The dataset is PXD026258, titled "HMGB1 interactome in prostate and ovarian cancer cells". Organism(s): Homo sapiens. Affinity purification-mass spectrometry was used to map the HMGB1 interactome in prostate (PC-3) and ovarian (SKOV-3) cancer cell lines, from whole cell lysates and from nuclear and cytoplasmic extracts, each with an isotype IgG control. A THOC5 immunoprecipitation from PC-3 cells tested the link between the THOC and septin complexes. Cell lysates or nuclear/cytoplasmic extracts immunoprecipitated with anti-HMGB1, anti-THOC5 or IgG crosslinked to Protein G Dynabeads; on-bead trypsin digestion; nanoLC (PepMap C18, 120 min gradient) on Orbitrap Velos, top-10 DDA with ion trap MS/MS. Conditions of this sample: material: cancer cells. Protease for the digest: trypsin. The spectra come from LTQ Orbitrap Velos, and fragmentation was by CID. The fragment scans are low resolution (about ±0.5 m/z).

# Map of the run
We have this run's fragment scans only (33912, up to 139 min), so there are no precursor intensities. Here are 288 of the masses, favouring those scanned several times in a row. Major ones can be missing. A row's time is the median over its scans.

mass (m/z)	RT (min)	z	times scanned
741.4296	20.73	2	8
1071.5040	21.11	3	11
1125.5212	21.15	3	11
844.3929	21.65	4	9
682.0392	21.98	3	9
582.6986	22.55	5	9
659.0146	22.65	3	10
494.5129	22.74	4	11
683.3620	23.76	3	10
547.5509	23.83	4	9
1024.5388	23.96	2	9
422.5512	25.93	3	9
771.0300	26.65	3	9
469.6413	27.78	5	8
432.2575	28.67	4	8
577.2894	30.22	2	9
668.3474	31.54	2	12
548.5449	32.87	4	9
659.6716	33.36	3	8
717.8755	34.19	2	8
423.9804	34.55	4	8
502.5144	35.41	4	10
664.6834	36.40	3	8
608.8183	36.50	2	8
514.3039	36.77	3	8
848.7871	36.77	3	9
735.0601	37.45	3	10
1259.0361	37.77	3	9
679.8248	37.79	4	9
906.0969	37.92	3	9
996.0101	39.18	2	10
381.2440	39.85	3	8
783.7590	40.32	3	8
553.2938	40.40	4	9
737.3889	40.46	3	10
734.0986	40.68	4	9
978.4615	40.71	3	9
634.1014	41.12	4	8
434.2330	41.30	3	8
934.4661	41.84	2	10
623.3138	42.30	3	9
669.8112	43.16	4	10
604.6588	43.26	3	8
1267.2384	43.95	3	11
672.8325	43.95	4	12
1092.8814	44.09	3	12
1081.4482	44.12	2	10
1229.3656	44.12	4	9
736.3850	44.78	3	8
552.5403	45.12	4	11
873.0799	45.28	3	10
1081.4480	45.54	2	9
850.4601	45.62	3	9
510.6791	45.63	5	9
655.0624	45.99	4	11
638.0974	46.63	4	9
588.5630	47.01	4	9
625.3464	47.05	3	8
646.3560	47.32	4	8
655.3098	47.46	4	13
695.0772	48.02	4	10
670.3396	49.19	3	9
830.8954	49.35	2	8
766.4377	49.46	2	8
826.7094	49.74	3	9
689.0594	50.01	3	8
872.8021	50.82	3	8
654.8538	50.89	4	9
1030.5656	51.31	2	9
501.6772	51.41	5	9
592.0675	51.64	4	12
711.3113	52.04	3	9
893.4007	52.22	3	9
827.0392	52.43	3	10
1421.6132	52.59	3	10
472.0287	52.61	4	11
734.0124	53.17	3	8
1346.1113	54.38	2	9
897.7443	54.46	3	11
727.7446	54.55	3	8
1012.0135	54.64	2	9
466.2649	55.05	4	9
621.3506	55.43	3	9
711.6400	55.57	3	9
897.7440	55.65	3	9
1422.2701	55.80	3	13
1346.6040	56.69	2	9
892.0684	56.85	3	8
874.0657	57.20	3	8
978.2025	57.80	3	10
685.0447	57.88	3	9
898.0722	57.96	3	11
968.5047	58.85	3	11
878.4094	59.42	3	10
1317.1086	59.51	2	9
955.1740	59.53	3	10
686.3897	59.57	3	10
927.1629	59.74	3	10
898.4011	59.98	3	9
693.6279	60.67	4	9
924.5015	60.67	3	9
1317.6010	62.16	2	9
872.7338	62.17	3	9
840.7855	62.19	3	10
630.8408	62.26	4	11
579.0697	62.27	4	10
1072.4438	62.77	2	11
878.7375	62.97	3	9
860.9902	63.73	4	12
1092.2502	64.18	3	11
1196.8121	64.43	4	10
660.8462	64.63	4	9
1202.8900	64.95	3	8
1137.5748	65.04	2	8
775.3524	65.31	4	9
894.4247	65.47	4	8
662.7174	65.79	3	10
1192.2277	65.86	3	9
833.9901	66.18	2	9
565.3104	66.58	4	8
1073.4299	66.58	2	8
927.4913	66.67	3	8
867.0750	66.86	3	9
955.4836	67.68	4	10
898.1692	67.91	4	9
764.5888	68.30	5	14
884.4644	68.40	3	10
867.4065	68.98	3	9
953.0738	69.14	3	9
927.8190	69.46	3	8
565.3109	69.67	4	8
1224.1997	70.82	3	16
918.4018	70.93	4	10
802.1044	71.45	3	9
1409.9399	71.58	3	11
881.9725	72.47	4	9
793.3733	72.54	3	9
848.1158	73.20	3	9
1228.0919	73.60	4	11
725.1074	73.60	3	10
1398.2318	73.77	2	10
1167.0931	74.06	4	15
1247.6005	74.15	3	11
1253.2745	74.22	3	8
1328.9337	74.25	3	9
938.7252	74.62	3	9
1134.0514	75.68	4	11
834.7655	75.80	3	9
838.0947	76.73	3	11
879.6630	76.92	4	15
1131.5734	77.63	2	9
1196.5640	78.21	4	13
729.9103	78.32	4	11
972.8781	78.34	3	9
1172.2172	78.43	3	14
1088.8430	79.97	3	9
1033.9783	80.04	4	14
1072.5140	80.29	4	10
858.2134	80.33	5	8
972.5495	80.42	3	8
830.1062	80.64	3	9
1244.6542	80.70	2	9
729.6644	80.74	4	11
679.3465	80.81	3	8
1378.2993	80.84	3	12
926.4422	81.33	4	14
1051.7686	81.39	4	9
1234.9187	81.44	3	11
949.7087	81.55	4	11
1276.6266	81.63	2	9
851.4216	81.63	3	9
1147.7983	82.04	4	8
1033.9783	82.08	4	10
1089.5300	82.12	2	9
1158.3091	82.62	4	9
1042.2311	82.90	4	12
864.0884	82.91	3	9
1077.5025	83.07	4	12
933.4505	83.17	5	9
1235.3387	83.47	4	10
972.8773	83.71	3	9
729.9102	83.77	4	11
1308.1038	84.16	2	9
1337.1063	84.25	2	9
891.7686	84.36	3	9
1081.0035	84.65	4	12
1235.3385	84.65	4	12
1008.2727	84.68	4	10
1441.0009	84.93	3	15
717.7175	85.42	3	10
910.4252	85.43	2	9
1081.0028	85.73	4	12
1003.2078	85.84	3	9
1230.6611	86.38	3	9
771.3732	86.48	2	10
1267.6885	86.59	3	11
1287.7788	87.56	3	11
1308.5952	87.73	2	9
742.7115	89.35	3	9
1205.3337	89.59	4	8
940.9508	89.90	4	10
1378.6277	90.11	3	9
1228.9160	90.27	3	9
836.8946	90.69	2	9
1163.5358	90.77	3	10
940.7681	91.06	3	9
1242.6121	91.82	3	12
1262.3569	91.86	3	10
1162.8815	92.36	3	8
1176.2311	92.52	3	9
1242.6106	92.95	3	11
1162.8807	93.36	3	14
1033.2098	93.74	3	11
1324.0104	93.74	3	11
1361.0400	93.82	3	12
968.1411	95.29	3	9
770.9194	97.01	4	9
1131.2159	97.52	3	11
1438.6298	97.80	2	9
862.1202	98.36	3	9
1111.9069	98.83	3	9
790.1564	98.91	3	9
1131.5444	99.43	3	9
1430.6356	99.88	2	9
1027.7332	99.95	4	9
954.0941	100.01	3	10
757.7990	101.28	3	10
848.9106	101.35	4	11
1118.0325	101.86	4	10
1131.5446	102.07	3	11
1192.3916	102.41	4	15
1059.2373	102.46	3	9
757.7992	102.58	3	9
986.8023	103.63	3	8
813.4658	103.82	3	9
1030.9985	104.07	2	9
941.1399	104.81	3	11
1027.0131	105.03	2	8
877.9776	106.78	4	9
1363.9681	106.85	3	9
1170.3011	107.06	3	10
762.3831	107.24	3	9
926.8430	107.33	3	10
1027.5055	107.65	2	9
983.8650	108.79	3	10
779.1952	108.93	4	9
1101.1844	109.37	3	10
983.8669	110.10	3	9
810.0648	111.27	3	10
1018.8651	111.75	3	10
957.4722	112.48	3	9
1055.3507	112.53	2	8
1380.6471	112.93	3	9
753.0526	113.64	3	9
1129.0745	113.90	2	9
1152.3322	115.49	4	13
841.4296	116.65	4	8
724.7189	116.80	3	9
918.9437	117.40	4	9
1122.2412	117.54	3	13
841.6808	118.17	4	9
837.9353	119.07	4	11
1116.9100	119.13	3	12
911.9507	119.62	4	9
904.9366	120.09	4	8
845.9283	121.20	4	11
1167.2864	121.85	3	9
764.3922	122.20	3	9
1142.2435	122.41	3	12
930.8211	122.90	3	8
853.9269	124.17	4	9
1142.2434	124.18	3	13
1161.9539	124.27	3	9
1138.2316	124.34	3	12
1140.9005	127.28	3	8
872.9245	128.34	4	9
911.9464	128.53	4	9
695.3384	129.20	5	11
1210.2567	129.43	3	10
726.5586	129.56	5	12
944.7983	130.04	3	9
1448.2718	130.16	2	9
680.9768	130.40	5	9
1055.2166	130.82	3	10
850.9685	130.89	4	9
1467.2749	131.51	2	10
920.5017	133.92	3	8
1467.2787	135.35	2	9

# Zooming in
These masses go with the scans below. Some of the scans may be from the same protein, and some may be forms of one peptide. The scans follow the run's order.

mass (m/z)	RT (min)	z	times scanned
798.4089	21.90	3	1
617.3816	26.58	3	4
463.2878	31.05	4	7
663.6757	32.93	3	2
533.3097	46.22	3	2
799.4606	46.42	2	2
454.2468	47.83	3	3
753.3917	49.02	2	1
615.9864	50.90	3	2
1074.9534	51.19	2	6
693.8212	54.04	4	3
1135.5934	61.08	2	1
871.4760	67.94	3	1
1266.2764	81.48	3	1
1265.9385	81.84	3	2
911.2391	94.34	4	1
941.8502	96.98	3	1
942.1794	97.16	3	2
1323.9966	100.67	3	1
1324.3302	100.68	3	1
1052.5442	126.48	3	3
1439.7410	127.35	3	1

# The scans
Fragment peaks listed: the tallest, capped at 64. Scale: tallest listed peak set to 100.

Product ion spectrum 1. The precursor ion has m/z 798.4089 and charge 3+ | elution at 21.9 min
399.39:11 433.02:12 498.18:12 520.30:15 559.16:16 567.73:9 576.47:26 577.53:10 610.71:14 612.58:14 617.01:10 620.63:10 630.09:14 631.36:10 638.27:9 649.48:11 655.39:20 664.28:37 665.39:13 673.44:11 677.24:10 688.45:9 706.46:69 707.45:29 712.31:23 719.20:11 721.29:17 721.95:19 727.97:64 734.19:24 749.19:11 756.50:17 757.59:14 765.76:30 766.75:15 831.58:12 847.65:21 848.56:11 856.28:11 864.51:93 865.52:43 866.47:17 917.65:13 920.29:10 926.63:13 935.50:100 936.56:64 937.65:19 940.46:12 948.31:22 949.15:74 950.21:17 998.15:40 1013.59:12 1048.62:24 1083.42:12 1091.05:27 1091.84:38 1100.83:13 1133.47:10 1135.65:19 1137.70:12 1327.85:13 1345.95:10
Peptide matches:
- VLGEVGKQDSSSASLASAGESTGKK - 99%
Fragment ions:
b4: 399.39
y9++: 433.02
y5: 520.30
b13++: 630.09
y6-H2O: 631.36
y6: 649.48
b14-H2O++: 664.28
b14++: 673.44
y7-H2O: 688.45
y7: 706.46
y7 13C: 707.45
y23+++: 727.97
b16-H2O++: 756.50
b16++ or y24+++: 765.76
y18++: 856.28
y9: 864.51
y9 13C: 865.52
y19++: 920.29
b9: 926.63
y10: 935.50
y10 13C: 936.56
y21++: 998.15
b10: 1013.59
y11: 1048.62
y23++: 1091.05
y12: 1135.65

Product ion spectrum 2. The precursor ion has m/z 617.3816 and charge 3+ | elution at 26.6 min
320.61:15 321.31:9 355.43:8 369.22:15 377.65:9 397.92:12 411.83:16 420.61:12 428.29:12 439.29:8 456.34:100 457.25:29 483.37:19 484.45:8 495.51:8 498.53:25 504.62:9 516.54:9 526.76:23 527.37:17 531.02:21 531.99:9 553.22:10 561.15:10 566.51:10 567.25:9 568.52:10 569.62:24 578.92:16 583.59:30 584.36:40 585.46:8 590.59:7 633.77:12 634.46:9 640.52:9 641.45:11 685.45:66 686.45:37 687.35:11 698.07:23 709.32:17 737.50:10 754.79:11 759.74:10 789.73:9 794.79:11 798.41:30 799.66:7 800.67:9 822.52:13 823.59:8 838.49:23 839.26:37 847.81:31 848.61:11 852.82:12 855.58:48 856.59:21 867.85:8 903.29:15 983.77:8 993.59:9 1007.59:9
Peptide matches:
- MAAALARLGLRPVKQVR - 70%
- other - 30%
Fragment ions:
b9++: 428.29
y8++: 498.53
y10++: 583.59
b7: 685.45
b7 13C: 686.45
b8: 798.41
b16++ or b9-NH3: 838.49
b9: 855.58
b9 13C: 856.59

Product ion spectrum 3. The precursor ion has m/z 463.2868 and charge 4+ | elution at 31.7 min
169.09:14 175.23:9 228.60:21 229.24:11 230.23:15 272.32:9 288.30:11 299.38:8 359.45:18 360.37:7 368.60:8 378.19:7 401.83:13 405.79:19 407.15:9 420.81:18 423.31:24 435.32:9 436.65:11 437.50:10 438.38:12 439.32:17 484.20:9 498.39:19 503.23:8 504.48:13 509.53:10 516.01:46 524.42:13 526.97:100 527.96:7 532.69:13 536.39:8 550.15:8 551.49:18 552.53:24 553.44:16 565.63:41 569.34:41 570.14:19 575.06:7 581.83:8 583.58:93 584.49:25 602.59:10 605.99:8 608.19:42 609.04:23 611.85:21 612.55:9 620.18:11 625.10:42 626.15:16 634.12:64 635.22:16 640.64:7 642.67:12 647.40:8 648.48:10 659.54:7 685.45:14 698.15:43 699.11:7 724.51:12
Peptide matches:
- MAAALARLGLRPVKQVR - 90%
Fragment ions:
y1 or a2: 175.23
y8++: 498.39
y9++: 526.97
y15+++: 550.15
y10++: 583.58
b7: 685.45

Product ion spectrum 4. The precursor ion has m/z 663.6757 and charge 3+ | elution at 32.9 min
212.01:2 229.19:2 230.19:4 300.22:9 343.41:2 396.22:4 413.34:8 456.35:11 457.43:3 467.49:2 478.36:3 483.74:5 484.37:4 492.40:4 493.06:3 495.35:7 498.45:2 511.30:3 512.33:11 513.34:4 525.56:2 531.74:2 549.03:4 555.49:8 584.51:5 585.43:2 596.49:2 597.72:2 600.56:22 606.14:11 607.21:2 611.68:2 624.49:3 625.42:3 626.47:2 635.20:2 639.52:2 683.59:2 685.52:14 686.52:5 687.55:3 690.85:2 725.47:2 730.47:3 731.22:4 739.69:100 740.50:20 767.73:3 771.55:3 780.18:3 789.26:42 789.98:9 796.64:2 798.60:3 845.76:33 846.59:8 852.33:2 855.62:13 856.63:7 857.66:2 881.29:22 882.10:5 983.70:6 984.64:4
Peptide matches:
- NNALVPGTIQVN[Deamidated]GHGGQPSK - 80%
- NNALVPGTIQ[Deamidated]VNGHGGQPSK - 5%
- other - 15%
Positional isomers that this scan does not fully resolve.
Fragment ions, assuming the first:
b2: 229.19
b3: 300.22
b4-NH3: 396.22
b4: 413.34
b5-NH3: 495.35
b5: 512.33
b5 13C: 513.34
y11++: 555.49
y15++: 739.69
y16++: 789.26
y17++: 845.76
y18++: 881.29

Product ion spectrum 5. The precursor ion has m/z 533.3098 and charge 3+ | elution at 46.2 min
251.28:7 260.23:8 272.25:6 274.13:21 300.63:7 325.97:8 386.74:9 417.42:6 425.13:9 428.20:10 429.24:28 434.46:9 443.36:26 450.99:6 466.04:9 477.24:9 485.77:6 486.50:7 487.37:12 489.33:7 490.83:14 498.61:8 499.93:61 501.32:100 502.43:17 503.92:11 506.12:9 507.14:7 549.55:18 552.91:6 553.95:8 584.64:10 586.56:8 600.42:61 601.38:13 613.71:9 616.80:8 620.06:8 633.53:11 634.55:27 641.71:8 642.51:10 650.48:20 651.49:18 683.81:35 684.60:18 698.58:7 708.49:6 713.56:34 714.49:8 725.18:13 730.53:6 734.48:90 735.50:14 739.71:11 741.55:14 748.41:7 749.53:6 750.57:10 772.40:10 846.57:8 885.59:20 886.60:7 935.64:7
Peptide matches:
- TQKLDADLLVPASVK - 99%
Fragment ions:
y5++: 251.28
b7++: 386.74
b8-H2O++: 434.46
b8++ or a4: 443.36
b9++ or y14+++: 499.93
y5: 501.32
y5 13C: 502.43
b10++: 549.55
b5: 586.56
y6: 600.42
y6 13C: 601.38
b12++: 633.53
y7: 713.56
y7 13C: 714.49
b7: 772.40
b8: 885.59
b8 13C: 886.60

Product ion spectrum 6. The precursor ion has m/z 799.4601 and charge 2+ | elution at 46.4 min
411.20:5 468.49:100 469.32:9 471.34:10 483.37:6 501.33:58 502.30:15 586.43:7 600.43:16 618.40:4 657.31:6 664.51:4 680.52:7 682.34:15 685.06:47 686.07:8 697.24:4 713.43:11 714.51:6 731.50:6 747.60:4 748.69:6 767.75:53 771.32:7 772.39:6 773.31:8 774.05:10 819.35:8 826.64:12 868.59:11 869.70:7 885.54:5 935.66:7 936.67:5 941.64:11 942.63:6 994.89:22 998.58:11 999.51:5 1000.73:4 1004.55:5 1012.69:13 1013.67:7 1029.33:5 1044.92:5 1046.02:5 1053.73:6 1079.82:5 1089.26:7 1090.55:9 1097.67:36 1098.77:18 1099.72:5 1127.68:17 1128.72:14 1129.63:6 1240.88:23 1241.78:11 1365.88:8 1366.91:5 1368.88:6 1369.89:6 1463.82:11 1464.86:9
Same neutral mass as scan 5, at another charge and at about the same time. Shared peaks include scan 5's b5, b7, b8, y5, y6 and y7.
Peptide matches:
- TQKLDADLLVPASVK - 99%
Fragment ions:
b4: 471.34
y5-H2O: 483.37
y5: 501.33
y5 13C: 502.30
b5: 586.43
y6: 600.43
b6: 657.31
y13++: 685.06
y7: 713.43
y7 13C: 714.51
b7: 772.39
y8: 826.64
b8: 885.54
y9: 941.64
y9 13C: 942.63
b9: 998.58
b9 13C: 999.51
y10: 1012.69
y10 13C: 1013.67
b10: 1097.67
b10 13C: 1098.77
y11: 1127.68
y11 13C: 1128.72
y12: 1240.88
y12 13C: 1241.78
y13: 1368.88
y13 13C: 1369.89

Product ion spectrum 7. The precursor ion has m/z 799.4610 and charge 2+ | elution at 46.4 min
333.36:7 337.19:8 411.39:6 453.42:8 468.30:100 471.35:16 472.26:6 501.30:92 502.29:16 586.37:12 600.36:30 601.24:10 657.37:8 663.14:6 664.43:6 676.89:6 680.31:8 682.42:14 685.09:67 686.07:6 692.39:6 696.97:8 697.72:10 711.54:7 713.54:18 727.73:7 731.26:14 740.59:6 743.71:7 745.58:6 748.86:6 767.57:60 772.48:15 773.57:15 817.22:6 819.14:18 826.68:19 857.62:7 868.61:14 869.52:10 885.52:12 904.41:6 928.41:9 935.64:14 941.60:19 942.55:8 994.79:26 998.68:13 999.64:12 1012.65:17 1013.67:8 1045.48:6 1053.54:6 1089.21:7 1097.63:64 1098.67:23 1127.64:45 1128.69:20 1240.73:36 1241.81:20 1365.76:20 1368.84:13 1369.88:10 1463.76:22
Same neutral mass as scan 5, at another charge and at about the same time. Shared peaks include scan 5's b5, b7, b8, y5, y6 and y7.
Peptide matches:
- TQKLDADLLVPASVK - 99%
Fragment ions:
y3: 333.36
b4-H2O: 453.42
b4: 471.35
b4 13C: 472.26
y5: 501.30
y5 13C: 502.29
b5: 586.37
y6: 600.36
y6 13C: 601.24
b6: 657.37
y13++: 685.09
y7: 713.54
b7: 772.48
y8: 826.68
b8: 885.52
y9: 941.60
y9 13C: 942.55
b9: 998.68
y10: 1012.65
y10 13C: 1013.67
b10: 1097.63
b10 13C: 1098.67
y11: 1127.64
y11 13C: 1128.69
y12: 1240.73
y12 13C: 1241.81
y13: 1368.84
y13 13C: 1369.88

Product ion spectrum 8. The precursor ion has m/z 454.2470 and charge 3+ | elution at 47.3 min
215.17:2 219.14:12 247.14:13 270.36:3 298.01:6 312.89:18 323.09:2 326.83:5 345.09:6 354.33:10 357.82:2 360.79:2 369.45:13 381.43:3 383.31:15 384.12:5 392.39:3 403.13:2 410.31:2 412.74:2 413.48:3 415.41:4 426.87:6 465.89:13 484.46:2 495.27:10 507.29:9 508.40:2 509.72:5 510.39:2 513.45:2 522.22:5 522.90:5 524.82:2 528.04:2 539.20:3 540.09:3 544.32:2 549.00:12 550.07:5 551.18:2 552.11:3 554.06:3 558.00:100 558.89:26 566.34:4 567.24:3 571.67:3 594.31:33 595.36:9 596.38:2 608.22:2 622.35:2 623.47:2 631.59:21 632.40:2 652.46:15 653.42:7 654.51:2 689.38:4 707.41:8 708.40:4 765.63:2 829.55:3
Peptide matches:
- NKVRPGSLFDEV - 90%
Fragment ions:
a2: 215.17
y2: 247.14
y9++: 510.39
b10-H2O++: 549.00
b10++: 558.00
b6: 652.46
b6 13C: 653.42

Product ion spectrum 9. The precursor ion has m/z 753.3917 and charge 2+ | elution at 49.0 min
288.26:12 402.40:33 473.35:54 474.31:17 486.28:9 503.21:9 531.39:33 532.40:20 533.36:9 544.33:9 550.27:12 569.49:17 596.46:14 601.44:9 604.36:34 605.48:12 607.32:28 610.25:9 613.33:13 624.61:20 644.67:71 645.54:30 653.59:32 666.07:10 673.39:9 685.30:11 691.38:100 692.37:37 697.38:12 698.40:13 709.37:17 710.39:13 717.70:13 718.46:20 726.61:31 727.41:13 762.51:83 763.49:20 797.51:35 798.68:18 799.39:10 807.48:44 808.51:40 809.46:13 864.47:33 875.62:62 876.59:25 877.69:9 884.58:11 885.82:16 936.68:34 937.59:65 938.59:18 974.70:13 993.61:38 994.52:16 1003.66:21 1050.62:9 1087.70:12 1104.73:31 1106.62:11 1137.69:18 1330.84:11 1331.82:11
Peptide matches:
- SLSNTQLASMANLR - 99%
Fragment ions:
b3 or y2: 288.26
y3: 402.40
y4: 473.35
y4 13C: 474.31
b5-NH3: 486.28
y5: 604.36
y5 13C: 605.48
b6-H2O: 613.33
y12++: 653.59
y6: 691.38
y6 13C: 692.37
y7: 762.51
y7 13C: 763.49
b8-H2O: 797.51
b8-H2O 13C: 798.68
y8: 875.62
y8 13C: 876.59
b9-H2O: 884.58
y9: 1003.66
y10-NH3 or b11-NH3: 1087.70
y10: 1104.73
b13: 1331.82

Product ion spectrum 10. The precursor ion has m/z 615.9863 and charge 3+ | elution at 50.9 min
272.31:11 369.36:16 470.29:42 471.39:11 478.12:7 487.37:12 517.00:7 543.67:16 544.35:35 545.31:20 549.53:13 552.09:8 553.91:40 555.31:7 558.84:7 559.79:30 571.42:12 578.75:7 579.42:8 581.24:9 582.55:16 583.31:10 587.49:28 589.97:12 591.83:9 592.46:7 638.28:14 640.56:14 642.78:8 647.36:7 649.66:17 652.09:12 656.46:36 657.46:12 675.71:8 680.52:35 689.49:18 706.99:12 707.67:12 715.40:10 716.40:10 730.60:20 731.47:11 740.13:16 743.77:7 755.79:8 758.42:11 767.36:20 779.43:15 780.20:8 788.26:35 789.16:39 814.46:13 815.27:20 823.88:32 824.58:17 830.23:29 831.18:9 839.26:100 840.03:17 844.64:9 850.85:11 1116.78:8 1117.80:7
Peptide matches:
- SLIYKPLDGEWGTNPR - 90%
Fragment ions:
y2: 272.31
y4-NH3: 470.29
y4-NH3 13C: 471.39
y4: 487.37
y5: 544.35
b10++: 558.84
b11++: 652.09
b12++: 680.52
y6: 730.60
y6 13C: 731.47
y13++: 767.36
b14++: 788.26
y14++: 823.88
b10: 1116.78

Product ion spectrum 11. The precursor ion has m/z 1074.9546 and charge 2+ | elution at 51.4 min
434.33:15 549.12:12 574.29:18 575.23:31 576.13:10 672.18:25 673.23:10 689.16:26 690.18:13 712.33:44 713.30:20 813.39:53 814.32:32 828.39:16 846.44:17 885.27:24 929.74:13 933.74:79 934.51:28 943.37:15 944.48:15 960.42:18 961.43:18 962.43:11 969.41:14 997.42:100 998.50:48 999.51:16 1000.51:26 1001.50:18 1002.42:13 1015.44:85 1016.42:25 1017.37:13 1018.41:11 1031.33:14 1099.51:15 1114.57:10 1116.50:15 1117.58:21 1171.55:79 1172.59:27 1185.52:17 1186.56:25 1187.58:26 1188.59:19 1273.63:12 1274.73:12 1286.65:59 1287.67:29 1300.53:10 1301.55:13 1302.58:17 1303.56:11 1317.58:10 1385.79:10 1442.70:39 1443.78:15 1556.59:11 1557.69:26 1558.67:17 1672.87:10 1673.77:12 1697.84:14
Peptide matches:
- YTQHGSGSGHSSSYEQHGSR - 60%
- other - 40%
Fragment ions:
b11: 1099.51
b12: 1186.56
b13: 1273.63

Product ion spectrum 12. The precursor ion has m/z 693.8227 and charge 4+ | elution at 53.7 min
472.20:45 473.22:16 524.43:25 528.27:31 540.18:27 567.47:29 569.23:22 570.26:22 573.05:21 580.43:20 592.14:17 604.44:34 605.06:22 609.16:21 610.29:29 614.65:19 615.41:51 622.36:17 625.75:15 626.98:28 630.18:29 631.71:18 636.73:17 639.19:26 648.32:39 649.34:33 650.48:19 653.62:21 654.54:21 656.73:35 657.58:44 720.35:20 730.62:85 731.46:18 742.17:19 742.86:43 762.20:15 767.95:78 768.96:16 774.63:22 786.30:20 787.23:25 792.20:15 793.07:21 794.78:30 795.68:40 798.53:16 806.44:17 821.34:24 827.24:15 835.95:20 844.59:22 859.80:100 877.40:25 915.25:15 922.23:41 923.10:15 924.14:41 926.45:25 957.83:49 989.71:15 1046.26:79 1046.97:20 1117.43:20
Peptide matches:
- KIDDPIDEEEEFEELKGSEPHMR - 99%
Fragment ions:
b4: 472.20
b4 13C: 473.22
y4: 540.18
b5: 569.23
y11++: 656.73
b11++: 657.58
y12++ or b12++: 730.62
y19+++: 767.95
y13++: 794.78
b13++: 795.68
b14++ or y14++: 859.80
y15++: 924.14
b8: 926.45
y17++: 1046.26

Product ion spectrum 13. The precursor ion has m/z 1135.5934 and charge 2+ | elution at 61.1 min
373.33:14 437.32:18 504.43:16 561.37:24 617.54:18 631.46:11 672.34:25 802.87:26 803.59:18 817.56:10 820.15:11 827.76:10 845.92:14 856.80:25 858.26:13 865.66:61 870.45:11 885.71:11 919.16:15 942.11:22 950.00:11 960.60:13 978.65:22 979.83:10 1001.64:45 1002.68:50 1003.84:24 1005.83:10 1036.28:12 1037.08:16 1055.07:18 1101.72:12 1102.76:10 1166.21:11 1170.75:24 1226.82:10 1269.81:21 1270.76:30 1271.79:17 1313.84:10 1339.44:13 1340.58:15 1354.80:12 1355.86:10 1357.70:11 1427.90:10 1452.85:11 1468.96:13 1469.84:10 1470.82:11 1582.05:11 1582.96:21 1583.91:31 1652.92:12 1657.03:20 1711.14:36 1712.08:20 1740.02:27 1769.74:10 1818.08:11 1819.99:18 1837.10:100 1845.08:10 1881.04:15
Peptide matches:
- SILLDMATRPAGQNLQGIEDK - 99%
Fragment ions:
y3-H2O: 373.33
y4: 504.43
y5: 561.37
y6-NH3: 672.34
a8: 817.56
b9: 1001.64
y10: 1101.72
y10 13C: 1102.76
b12: 1226.82
y12: 1269.81
b13: 1354.80
b13 13C: 1355.86
b14: 1468.96
b14 13C: 1469.84
b15: 1582.05

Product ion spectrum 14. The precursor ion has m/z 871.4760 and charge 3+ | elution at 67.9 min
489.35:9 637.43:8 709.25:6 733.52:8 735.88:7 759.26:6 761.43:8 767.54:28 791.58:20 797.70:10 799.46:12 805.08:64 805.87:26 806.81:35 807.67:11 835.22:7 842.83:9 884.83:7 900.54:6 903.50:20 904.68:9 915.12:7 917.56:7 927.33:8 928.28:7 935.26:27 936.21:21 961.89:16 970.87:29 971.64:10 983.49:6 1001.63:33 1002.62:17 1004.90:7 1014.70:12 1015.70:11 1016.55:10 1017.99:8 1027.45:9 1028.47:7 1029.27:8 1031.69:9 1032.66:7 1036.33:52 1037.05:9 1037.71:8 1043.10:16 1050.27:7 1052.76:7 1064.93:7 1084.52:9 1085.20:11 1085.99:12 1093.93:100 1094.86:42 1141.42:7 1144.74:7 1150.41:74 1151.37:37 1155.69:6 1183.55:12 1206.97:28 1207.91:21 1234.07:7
Peptide matches:
- SILLDMATRPAGQNLQGIEDKITK - 99%
Fragment ions:
y4: 489.35
y6: 733.52
b15++: 791.58
y22+++: 805.08
y15++: 806.81
y16++: 884.83
y8: 903.50
y8 13C: 904.68
y17++: 935.26
y18++: 970.87
b9-H2O: 983.49
b9: 1001.63
b9 13C: 1002.62
y9: 1031.69
y9 13C: 1032.66
y19++: 1036.33
y20++: 1093.93
y10: 1144.74
y21++: 1150.41
b22++: 1183.55
y22++: 1206.97

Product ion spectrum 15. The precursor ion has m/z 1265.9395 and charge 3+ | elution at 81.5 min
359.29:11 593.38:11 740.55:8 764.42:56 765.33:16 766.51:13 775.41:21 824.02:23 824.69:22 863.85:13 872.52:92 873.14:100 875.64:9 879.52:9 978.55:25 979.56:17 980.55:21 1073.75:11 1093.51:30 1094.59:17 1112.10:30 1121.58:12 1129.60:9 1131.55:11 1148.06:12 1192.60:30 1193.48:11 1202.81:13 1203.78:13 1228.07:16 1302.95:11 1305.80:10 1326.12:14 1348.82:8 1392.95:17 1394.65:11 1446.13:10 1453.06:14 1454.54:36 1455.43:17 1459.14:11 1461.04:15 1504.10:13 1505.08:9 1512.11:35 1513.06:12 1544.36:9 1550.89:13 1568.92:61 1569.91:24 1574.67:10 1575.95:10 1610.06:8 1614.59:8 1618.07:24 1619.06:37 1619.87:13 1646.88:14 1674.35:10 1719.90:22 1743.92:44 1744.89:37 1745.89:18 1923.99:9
Peptide matches:
- DANNFVLDEQTQQAPHLMPPPFLVDVDGNPHPSR - 99%
Fragment ions:
y3: 359.29
y5: 593.38
y7: 764.42
y7 13C: 765.33
y14++: 775.41
y15++: 824.02
y16++: 872.52
y8: 879.52
y9: 978.55
y9 13C: 979.56
y10: 1093.51
y10 13C: 1094.59
b10-NH3: 1129.60
y11: 1192.60
y11 13C: 1193.48
b23++: 1302.95
y12: 1305.80
y24++: 1326.12
y26++: 1454.54
b26++: 1459.14
y27++: 1512.11
b14: 1574.67
y29++: 1618.07
y15: 1646.88
y16: 1743.92
y16 13C: 1744.89

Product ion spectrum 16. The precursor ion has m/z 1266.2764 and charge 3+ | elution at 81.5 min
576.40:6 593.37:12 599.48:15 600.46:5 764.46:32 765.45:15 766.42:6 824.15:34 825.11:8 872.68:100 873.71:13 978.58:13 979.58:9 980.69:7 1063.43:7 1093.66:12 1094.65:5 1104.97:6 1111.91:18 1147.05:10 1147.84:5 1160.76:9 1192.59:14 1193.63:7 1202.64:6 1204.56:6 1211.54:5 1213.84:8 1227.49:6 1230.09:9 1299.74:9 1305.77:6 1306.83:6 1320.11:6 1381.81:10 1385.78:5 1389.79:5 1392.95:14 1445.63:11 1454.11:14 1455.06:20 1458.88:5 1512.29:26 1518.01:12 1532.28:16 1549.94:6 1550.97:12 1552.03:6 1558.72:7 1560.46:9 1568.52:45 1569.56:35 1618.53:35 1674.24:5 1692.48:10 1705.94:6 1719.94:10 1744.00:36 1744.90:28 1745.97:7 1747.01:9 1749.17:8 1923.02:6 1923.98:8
Peptide matches:
- DANNFVLDEQTQQ[Deamidated]APHLMPPPFLVDVDGNPHPSR - 35%
- DANNFVLDEQ[Deamidated]TQQAPHLMPPPFLVDVDGNPHPSR - 20%
- DANNFVLDEQTQ[Deamidated]QAPHLMPPPFLVDVDGNPHPSR - 15%
- other - 30%
Positional isomers that this scan does not fully resolve.
Fragment ions, assuming the first:
y5-NH3: 576.40
y5: 593.37
y7: 764.46
y7 13C: 765.45
y15++: 824.15
y16++: 872.68
y9: 978.58
y9 13C: 979.58
y10: 1093.66
y10 13C: 1094.65
y20++: 1111.91
y21++ or b31+++: 1147.05
y11: 1192.59
y11 13C: 1193.63
y32+++: 1204.56
y22++: 1211.54
y12: 1305.77
y12 13C: 1306.83
y26++: 1455.06
y27++: 1512.29
y14: 1549.94
b14-NH3: 1558.72
y28++: 1568.52
y29++: 1618.53
b31++: 1719.94
y16: 1744.00
y16 13C: 1744.90
y31++: 1749.17
b17: 1923.02
b17 13C: 1923.98

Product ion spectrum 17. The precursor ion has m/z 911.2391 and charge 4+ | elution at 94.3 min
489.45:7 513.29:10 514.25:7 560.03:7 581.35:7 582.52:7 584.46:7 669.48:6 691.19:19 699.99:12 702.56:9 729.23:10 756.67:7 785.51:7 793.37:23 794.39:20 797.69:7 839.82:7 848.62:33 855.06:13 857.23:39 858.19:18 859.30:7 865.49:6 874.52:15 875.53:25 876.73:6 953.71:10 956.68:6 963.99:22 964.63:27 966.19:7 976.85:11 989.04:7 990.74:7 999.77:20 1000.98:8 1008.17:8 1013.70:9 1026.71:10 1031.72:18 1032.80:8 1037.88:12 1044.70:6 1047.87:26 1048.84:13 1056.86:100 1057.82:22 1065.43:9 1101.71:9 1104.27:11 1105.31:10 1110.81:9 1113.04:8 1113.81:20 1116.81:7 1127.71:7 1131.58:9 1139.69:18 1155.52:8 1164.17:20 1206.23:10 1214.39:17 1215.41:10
Peptide matches:
- LTAQVASLTSELTTLNATIQQQDQELAGLKQQAK selected as M+1 - 40%
- LTAQVASLTSELTTLNATIQQQ[Deamidated]DQELAGLKQQAK - 10%
- LTAQVASLTSELTTLNATIQQ[Deamidated]QDQELAGLKQQAK - 10%
- LTAQVASLTSELTTLNATIQQQDQ[Deamidated]ELAGLKQQAK - 5%
- other - 35%
Fragment ions, assuming the first:
b5: 513.29
y15++: 857.23
y9: 956.68
y17++: 963.99
y18++: 999.77
y19++: 1056.86
b11: 1101.71
y20++: 1113.04

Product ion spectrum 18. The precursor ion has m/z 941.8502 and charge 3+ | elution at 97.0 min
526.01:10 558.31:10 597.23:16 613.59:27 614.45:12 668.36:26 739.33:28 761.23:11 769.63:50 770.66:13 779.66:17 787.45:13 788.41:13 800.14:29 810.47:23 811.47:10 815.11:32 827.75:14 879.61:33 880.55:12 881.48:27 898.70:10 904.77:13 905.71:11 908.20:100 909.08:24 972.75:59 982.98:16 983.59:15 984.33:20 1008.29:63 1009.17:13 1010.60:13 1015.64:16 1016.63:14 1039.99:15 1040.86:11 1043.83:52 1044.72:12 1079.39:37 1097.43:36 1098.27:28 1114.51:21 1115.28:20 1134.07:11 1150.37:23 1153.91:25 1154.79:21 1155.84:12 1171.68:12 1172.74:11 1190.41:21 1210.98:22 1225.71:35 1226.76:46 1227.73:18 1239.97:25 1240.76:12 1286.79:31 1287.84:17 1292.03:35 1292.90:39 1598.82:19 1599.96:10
Peptide matches:
- LQYLIDLGRVDPSQPIDLTQLVNGR - 99%
Fragment ions:
y5: 558.31
y6-H2O or y12-H2O++: 668.36
y14++ or y21+++: 769.63
y7: 787.45
b14++: 800.14
y18++: 982.98
y9: 1015.64
y19++: 1039.99
y20++: 1097.43
b20++: 1134.07
y21++: 1153.91
b10: 1171.68
b10 13C: 1172.74
b21++: 1190.41
y11: 1225.71
b22++: 1239.97
b11: 1286.79
b11 13C: 1287.84
y23++: 1292.03
b14: 1598.82
b14 13C: 1599.96

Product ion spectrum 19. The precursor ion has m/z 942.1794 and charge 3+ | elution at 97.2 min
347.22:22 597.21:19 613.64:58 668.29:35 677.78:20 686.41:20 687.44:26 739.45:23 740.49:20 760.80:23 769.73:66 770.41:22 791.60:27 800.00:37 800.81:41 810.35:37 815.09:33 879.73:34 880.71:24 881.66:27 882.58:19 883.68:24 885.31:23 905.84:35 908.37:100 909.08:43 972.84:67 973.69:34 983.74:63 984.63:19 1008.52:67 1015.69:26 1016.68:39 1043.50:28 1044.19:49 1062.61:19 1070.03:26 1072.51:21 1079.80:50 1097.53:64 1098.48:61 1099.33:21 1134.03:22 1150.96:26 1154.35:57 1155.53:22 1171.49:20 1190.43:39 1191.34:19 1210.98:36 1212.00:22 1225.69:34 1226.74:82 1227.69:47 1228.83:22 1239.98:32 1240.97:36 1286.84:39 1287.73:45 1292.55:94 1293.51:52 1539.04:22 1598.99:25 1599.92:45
Compared with scan 18, the neutral mass is about 0.99 Da heavier. The peaks in common include that scan's b11, b14, b14++, b20++, b21++, b22++, y20++ and y21++.
Peptide matches:
- LQYLIDLGRVDPSQPIDLTQLVN[Deamidated]GR - 60%
- LQYLIDLGRVDPSQ[Deamidated]PIDLTQLVNGR - 25%
- other - 15%
Positional isomers that this scan does not fully resolve.
Fragment ions, assuming the first:
y3: 347.22
y12++: 677.78
y6: 687.44
b14++: 800.00
y8-H2O: 883.68
y18++: 983.74
y9: 1016.68
b19++: 1070.03
b9: 1072.51
y20++: 1097.53
b20++: 1134.03
y21++: 1154.35
b21++: 1190.43
y22++: 1210.98
y11: 1226.74
y11 13C: 1227.69
b22++: 1239.98
b11: 1286.84
y23++: 1292.55
y14: 1539.04
b14: 1598.99

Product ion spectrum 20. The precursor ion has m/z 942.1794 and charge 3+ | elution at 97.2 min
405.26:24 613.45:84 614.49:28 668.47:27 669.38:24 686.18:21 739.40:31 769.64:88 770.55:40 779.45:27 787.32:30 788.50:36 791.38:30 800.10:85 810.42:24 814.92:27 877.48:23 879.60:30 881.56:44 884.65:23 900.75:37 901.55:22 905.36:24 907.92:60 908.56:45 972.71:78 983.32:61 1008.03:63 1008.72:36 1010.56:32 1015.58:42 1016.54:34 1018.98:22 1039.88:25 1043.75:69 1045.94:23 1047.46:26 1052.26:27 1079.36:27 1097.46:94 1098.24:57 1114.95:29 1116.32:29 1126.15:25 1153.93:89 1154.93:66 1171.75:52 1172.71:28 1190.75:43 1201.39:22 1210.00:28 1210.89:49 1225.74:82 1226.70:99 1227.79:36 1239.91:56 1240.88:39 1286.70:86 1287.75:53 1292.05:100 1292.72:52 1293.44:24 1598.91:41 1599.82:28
Peptide matches:
- LQYLIDLGRVDPSQ[Deamidated]PIDLTQLVNGR - 35%
- LQYLIDLGRVDPSQPIDLTQLVN[Deamidated]GR - 30%
- LQYLIDLGRVDPSQPIDLTQ[Deamidated]LVNGR - 15%
- other - 20%
Positional isomers that this scan does not fully resolve.
Fragment ions, assuming the first:
b3: 405.26
y11++ or b5-H2O: 613.45
y6-H2O: 668.47
y6: 686.18
y7: 787.32
b14-H2O++: 791.38
y8: 900.75
b16++: 905.36
y18++: 983.32
y9: 1015.58
y9 13C: 1016.54
y19++: 1039.88
y20++: 1097.46
b10: 1171.75
b10 13C: 1172.71
b21++: 1190.75
y22++: 1210.89
y11: 1225.74
b11: 1286.70
b11 13C: 1287.75
y23++: 1292.05

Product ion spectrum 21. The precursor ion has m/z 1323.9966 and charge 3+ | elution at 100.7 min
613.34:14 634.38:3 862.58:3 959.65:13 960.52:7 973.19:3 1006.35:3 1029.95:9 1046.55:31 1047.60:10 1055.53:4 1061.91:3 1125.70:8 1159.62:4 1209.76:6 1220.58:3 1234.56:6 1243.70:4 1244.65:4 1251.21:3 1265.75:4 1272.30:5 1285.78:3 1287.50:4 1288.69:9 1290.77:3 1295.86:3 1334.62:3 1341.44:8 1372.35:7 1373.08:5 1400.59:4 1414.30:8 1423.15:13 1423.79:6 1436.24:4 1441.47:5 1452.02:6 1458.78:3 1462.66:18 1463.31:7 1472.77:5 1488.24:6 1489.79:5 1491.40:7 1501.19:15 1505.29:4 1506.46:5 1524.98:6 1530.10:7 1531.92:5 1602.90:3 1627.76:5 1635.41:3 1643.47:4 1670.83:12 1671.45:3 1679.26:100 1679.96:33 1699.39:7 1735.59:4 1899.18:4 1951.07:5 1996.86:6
Peptide matches:
- EEQLIPQMGVTSSGLNQVLSQQAN[Deamidated]QEISPLDSMIQR - 45%
- EEQLIPQMGVTSSGLNQVLSQQANQ[Deamidated]EISPLDSMIQR - 25%
- EEQLIPQMGVTSSGLN[Deamidated]QVLSQQANQEISPLDSMIQR - 5%
- EEQLIPQMGVTSSGLNQVLSQ[Deamidated]QANQEISPLDSMIQR - 5%
- other - 20%
Positional isomers that this scan does not fully resolve.
Fragment ions, assuming the first:
b5: 613.34
y5: 634.38
y7: 862.58
y8: 959.65
y8 13C: 960.52
y18++: 1029.95
y9: 1046.55
y9 13C: 1047.60
b10: 1125.70
y10: 1159.62
y11: 1288.69
b13: 1400.59
y26++: 1423.15
b27++: 1462.66
y27++: 1472.77
y28++: 1501.19
b28++: 1506.46
y13: 1531.92
y14: 1602.90
y31++: 1679.26

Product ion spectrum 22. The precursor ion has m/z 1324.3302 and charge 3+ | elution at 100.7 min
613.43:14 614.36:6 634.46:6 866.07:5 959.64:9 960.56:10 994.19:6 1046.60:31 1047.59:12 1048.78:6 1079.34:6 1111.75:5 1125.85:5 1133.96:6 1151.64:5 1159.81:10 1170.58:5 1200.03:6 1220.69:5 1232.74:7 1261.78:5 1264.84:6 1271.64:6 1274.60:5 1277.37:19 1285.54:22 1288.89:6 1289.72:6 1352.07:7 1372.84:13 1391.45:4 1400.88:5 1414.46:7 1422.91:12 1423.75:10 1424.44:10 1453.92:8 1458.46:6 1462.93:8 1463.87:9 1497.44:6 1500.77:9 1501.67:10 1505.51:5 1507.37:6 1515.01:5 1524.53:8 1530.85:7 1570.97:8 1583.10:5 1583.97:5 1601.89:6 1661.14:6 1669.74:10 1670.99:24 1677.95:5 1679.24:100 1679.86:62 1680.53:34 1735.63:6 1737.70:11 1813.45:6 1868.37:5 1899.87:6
Peptide matches:
- EEQLIPQMGVTSSGLNQVLSQQANQEISPLDSMIQR selected as M+2 - 70%
- EEQLIPQMGVTSSGLN[Deamidated]QVLSQQANQEISPLDSMIQR selected as M+1 - 10%
- other - 20%
A deamidated peptide is hard to tell from a heavier isotope of the unmodified one.
Fragment ions, assuming the first:
b5: 613.43
b5 13C: 614.36
y5: 634.46
y8: 959.64
y9: 1046.60
y9 13C: 1047.59
y19++: 1079.34
b21-H2O++: 1111.75
y10: 1159.81
b24++: 1277.37
y23++: 1285.54
y11: 1288.89
y11 13C: 1289.72
b13: 1400.88
y26++: 1422.91
y28++: 1500.77
y13: 1530.85
b15: 1570.97
y14: 1601.89
y31++: 1679.24
y32++: 1735.63

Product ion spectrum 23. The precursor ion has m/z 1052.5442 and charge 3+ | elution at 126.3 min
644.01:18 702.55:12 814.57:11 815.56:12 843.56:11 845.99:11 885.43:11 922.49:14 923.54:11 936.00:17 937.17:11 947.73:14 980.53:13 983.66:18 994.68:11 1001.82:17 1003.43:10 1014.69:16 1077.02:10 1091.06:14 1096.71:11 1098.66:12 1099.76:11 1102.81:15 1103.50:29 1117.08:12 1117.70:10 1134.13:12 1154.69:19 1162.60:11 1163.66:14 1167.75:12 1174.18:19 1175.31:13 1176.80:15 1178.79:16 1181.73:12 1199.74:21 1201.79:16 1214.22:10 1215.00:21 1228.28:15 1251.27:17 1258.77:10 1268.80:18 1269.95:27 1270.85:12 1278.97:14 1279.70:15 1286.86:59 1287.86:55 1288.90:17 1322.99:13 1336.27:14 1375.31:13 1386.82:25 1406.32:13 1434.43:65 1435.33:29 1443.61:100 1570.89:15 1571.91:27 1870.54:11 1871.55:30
Peptide matches:
- LAVGELTEN[Deamidated]GLTLEEWLPSTWITDTIPR - 55%
- other - 45%
Fragment ions:
y11++: 644.01
y6: 702.55
y7: 815.56
y15++: 922.49
y8-H2O: 983.66
y8: 1001.82
b11: 1098.66
y9: 1102.81
b12-H2O: 1181.73
b12: 1199.74
y11-H2O: 1268.80
y11: 1286.86
y11 13C: 1287.86
b15: 1570.89

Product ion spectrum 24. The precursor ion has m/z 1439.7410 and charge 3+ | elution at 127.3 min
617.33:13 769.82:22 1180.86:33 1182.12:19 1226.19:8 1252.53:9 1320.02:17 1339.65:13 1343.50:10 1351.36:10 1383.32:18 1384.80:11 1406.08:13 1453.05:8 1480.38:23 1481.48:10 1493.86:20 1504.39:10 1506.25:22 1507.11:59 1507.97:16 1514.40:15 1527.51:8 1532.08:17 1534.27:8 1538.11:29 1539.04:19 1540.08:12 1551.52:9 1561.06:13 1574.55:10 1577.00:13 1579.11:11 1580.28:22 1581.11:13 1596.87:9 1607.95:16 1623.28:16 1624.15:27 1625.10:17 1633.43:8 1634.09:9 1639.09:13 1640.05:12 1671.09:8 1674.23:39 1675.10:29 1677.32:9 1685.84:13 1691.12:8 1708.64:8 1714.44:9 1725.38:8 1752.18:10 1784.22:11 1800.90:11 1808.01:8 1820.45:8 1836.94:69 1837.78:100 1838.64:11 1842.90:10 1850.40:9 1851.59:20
Peptide matches:
- GIQESEPEVTSFFPEPDDVESLMITPFLPVVAFGRPLPK selected as M+2 - 85%
- other - 15%
Fragment ions:
y11: 1180.86
y24++: 1320.02
y27++: 1506.25
y14: 1538.11
y14 13C: 1539.04
y28++: 1580.28
b29-H2O++: 1607.95
y29++: 1623.28
y15: 1639.09
y15 13C: 1640.05
y30++: 1674.23
y16: 1752.18
y33++: 1836.94

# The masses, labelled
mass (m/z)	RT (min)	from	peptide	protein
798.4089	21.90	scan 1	VLGEVGKQDSSSASLASAGESTGKK	NKTR
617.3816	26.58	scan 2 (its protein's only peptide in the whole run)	MAAALARLGLRPVKQVR (uncertain)	MRPL53, if the peptide is right (rests on one peptide)
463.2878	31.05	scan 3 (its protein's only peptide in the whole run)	MAAALARLGLRPVKQVR	MRPL53 (rests on one peptide)
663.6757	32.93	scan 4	NNALVPGTIQVN[Deamidated]GHGGQPSK (site uncertain)	PHIP
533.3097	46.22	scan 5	TQKLDADLLVPASVK	PHIP
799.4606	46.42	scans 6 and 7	TQKLDADLLVPASVK	PHIP
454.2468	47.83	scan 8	NKVRPGSLFDEV	NKTR
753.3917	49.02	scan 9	SLSNTQLASMANLR	LRIF1
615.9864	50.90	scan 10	SLIYKPLDGEWGTNPR	PHIP
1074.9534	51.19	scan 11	YTQHGSGSGHSSSYEQHGSR (uncertain)	HRNR, a contaminant, if the peptide is right
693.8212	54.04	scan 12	KIDDPIDEEEEFEELKGSEPHMR	PHIP
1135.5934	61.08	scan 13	SILLDMATRPAGQNLQGIEDK	PHIP
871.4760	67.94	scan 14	SILLDMATRPAGQNLQGIEDKITK	PHIP
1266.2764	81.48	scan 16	DANNFVLDEQTQQ[Deamidated]APHLMPPPFLVDVDGNPHPSR (only a guess)	PHIP, if the peptide is right
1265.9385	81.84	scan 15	DANNFVLDEQTQQAPHLMPPPFLVDVDGNPHPSR	PHIP
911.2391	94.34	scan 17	LTAQVASLTSELTTLNATIQQQDQELAGLKQQAK selected as M+1 (only a guess)	NUMA1, if the peptide is right
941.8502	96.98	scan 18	LQYLIDLGRVDPSQPIDLTQLVNGR	MRPL15
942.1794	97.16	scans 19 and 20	LQYLIDLGRVDPSQPIDLTQLVN[Deamidated]GR (site uncertain)	MRPL15
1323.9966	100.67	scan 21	EEQLIPQMGVTSSGLNQVLSQQAN[Deamidated]QEISPLDSMIQR (only a guess)	PHIP, if the peptide is right
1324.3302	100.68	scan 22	EEQLIPQMGVTSSGLNQVLSQQANQEISPLDSMIQR selected as M+2 (uncertain)	PHIP, if the peptide is right
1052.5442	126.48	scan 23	LAVGELTEN[Deamidated]GLTLEEWLPSTWITDTIPR (uncertain)	PHIP, if the peptide is right
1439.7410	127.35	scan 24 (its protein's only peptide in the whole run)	GIQESEPEVTSFFPEPDDVESLMITPFLPVVAFGRPLPK selected as M+2	MSL1 (rests on one peptide)

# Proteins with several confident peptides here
- Scans 1 and 8: 2 peptides of NK-tumor recognition protein (NKTR, P30414). These scans cover residues 1187-1211 and 1270-1281 of its 1462 residues.
- Scans 4, 5, 6, 7, 10, 12, 13, 14 and 15: 7 peptides of PH-interacting protein (PHIP, Q8WWQ0). These scans cover residues 401-424, 568-601, 1146-1161, 1614-1633, 1722-1736 and 1745-1767 of its 1821 residues. Scans 16, 21, 22 and 23 may belong here too.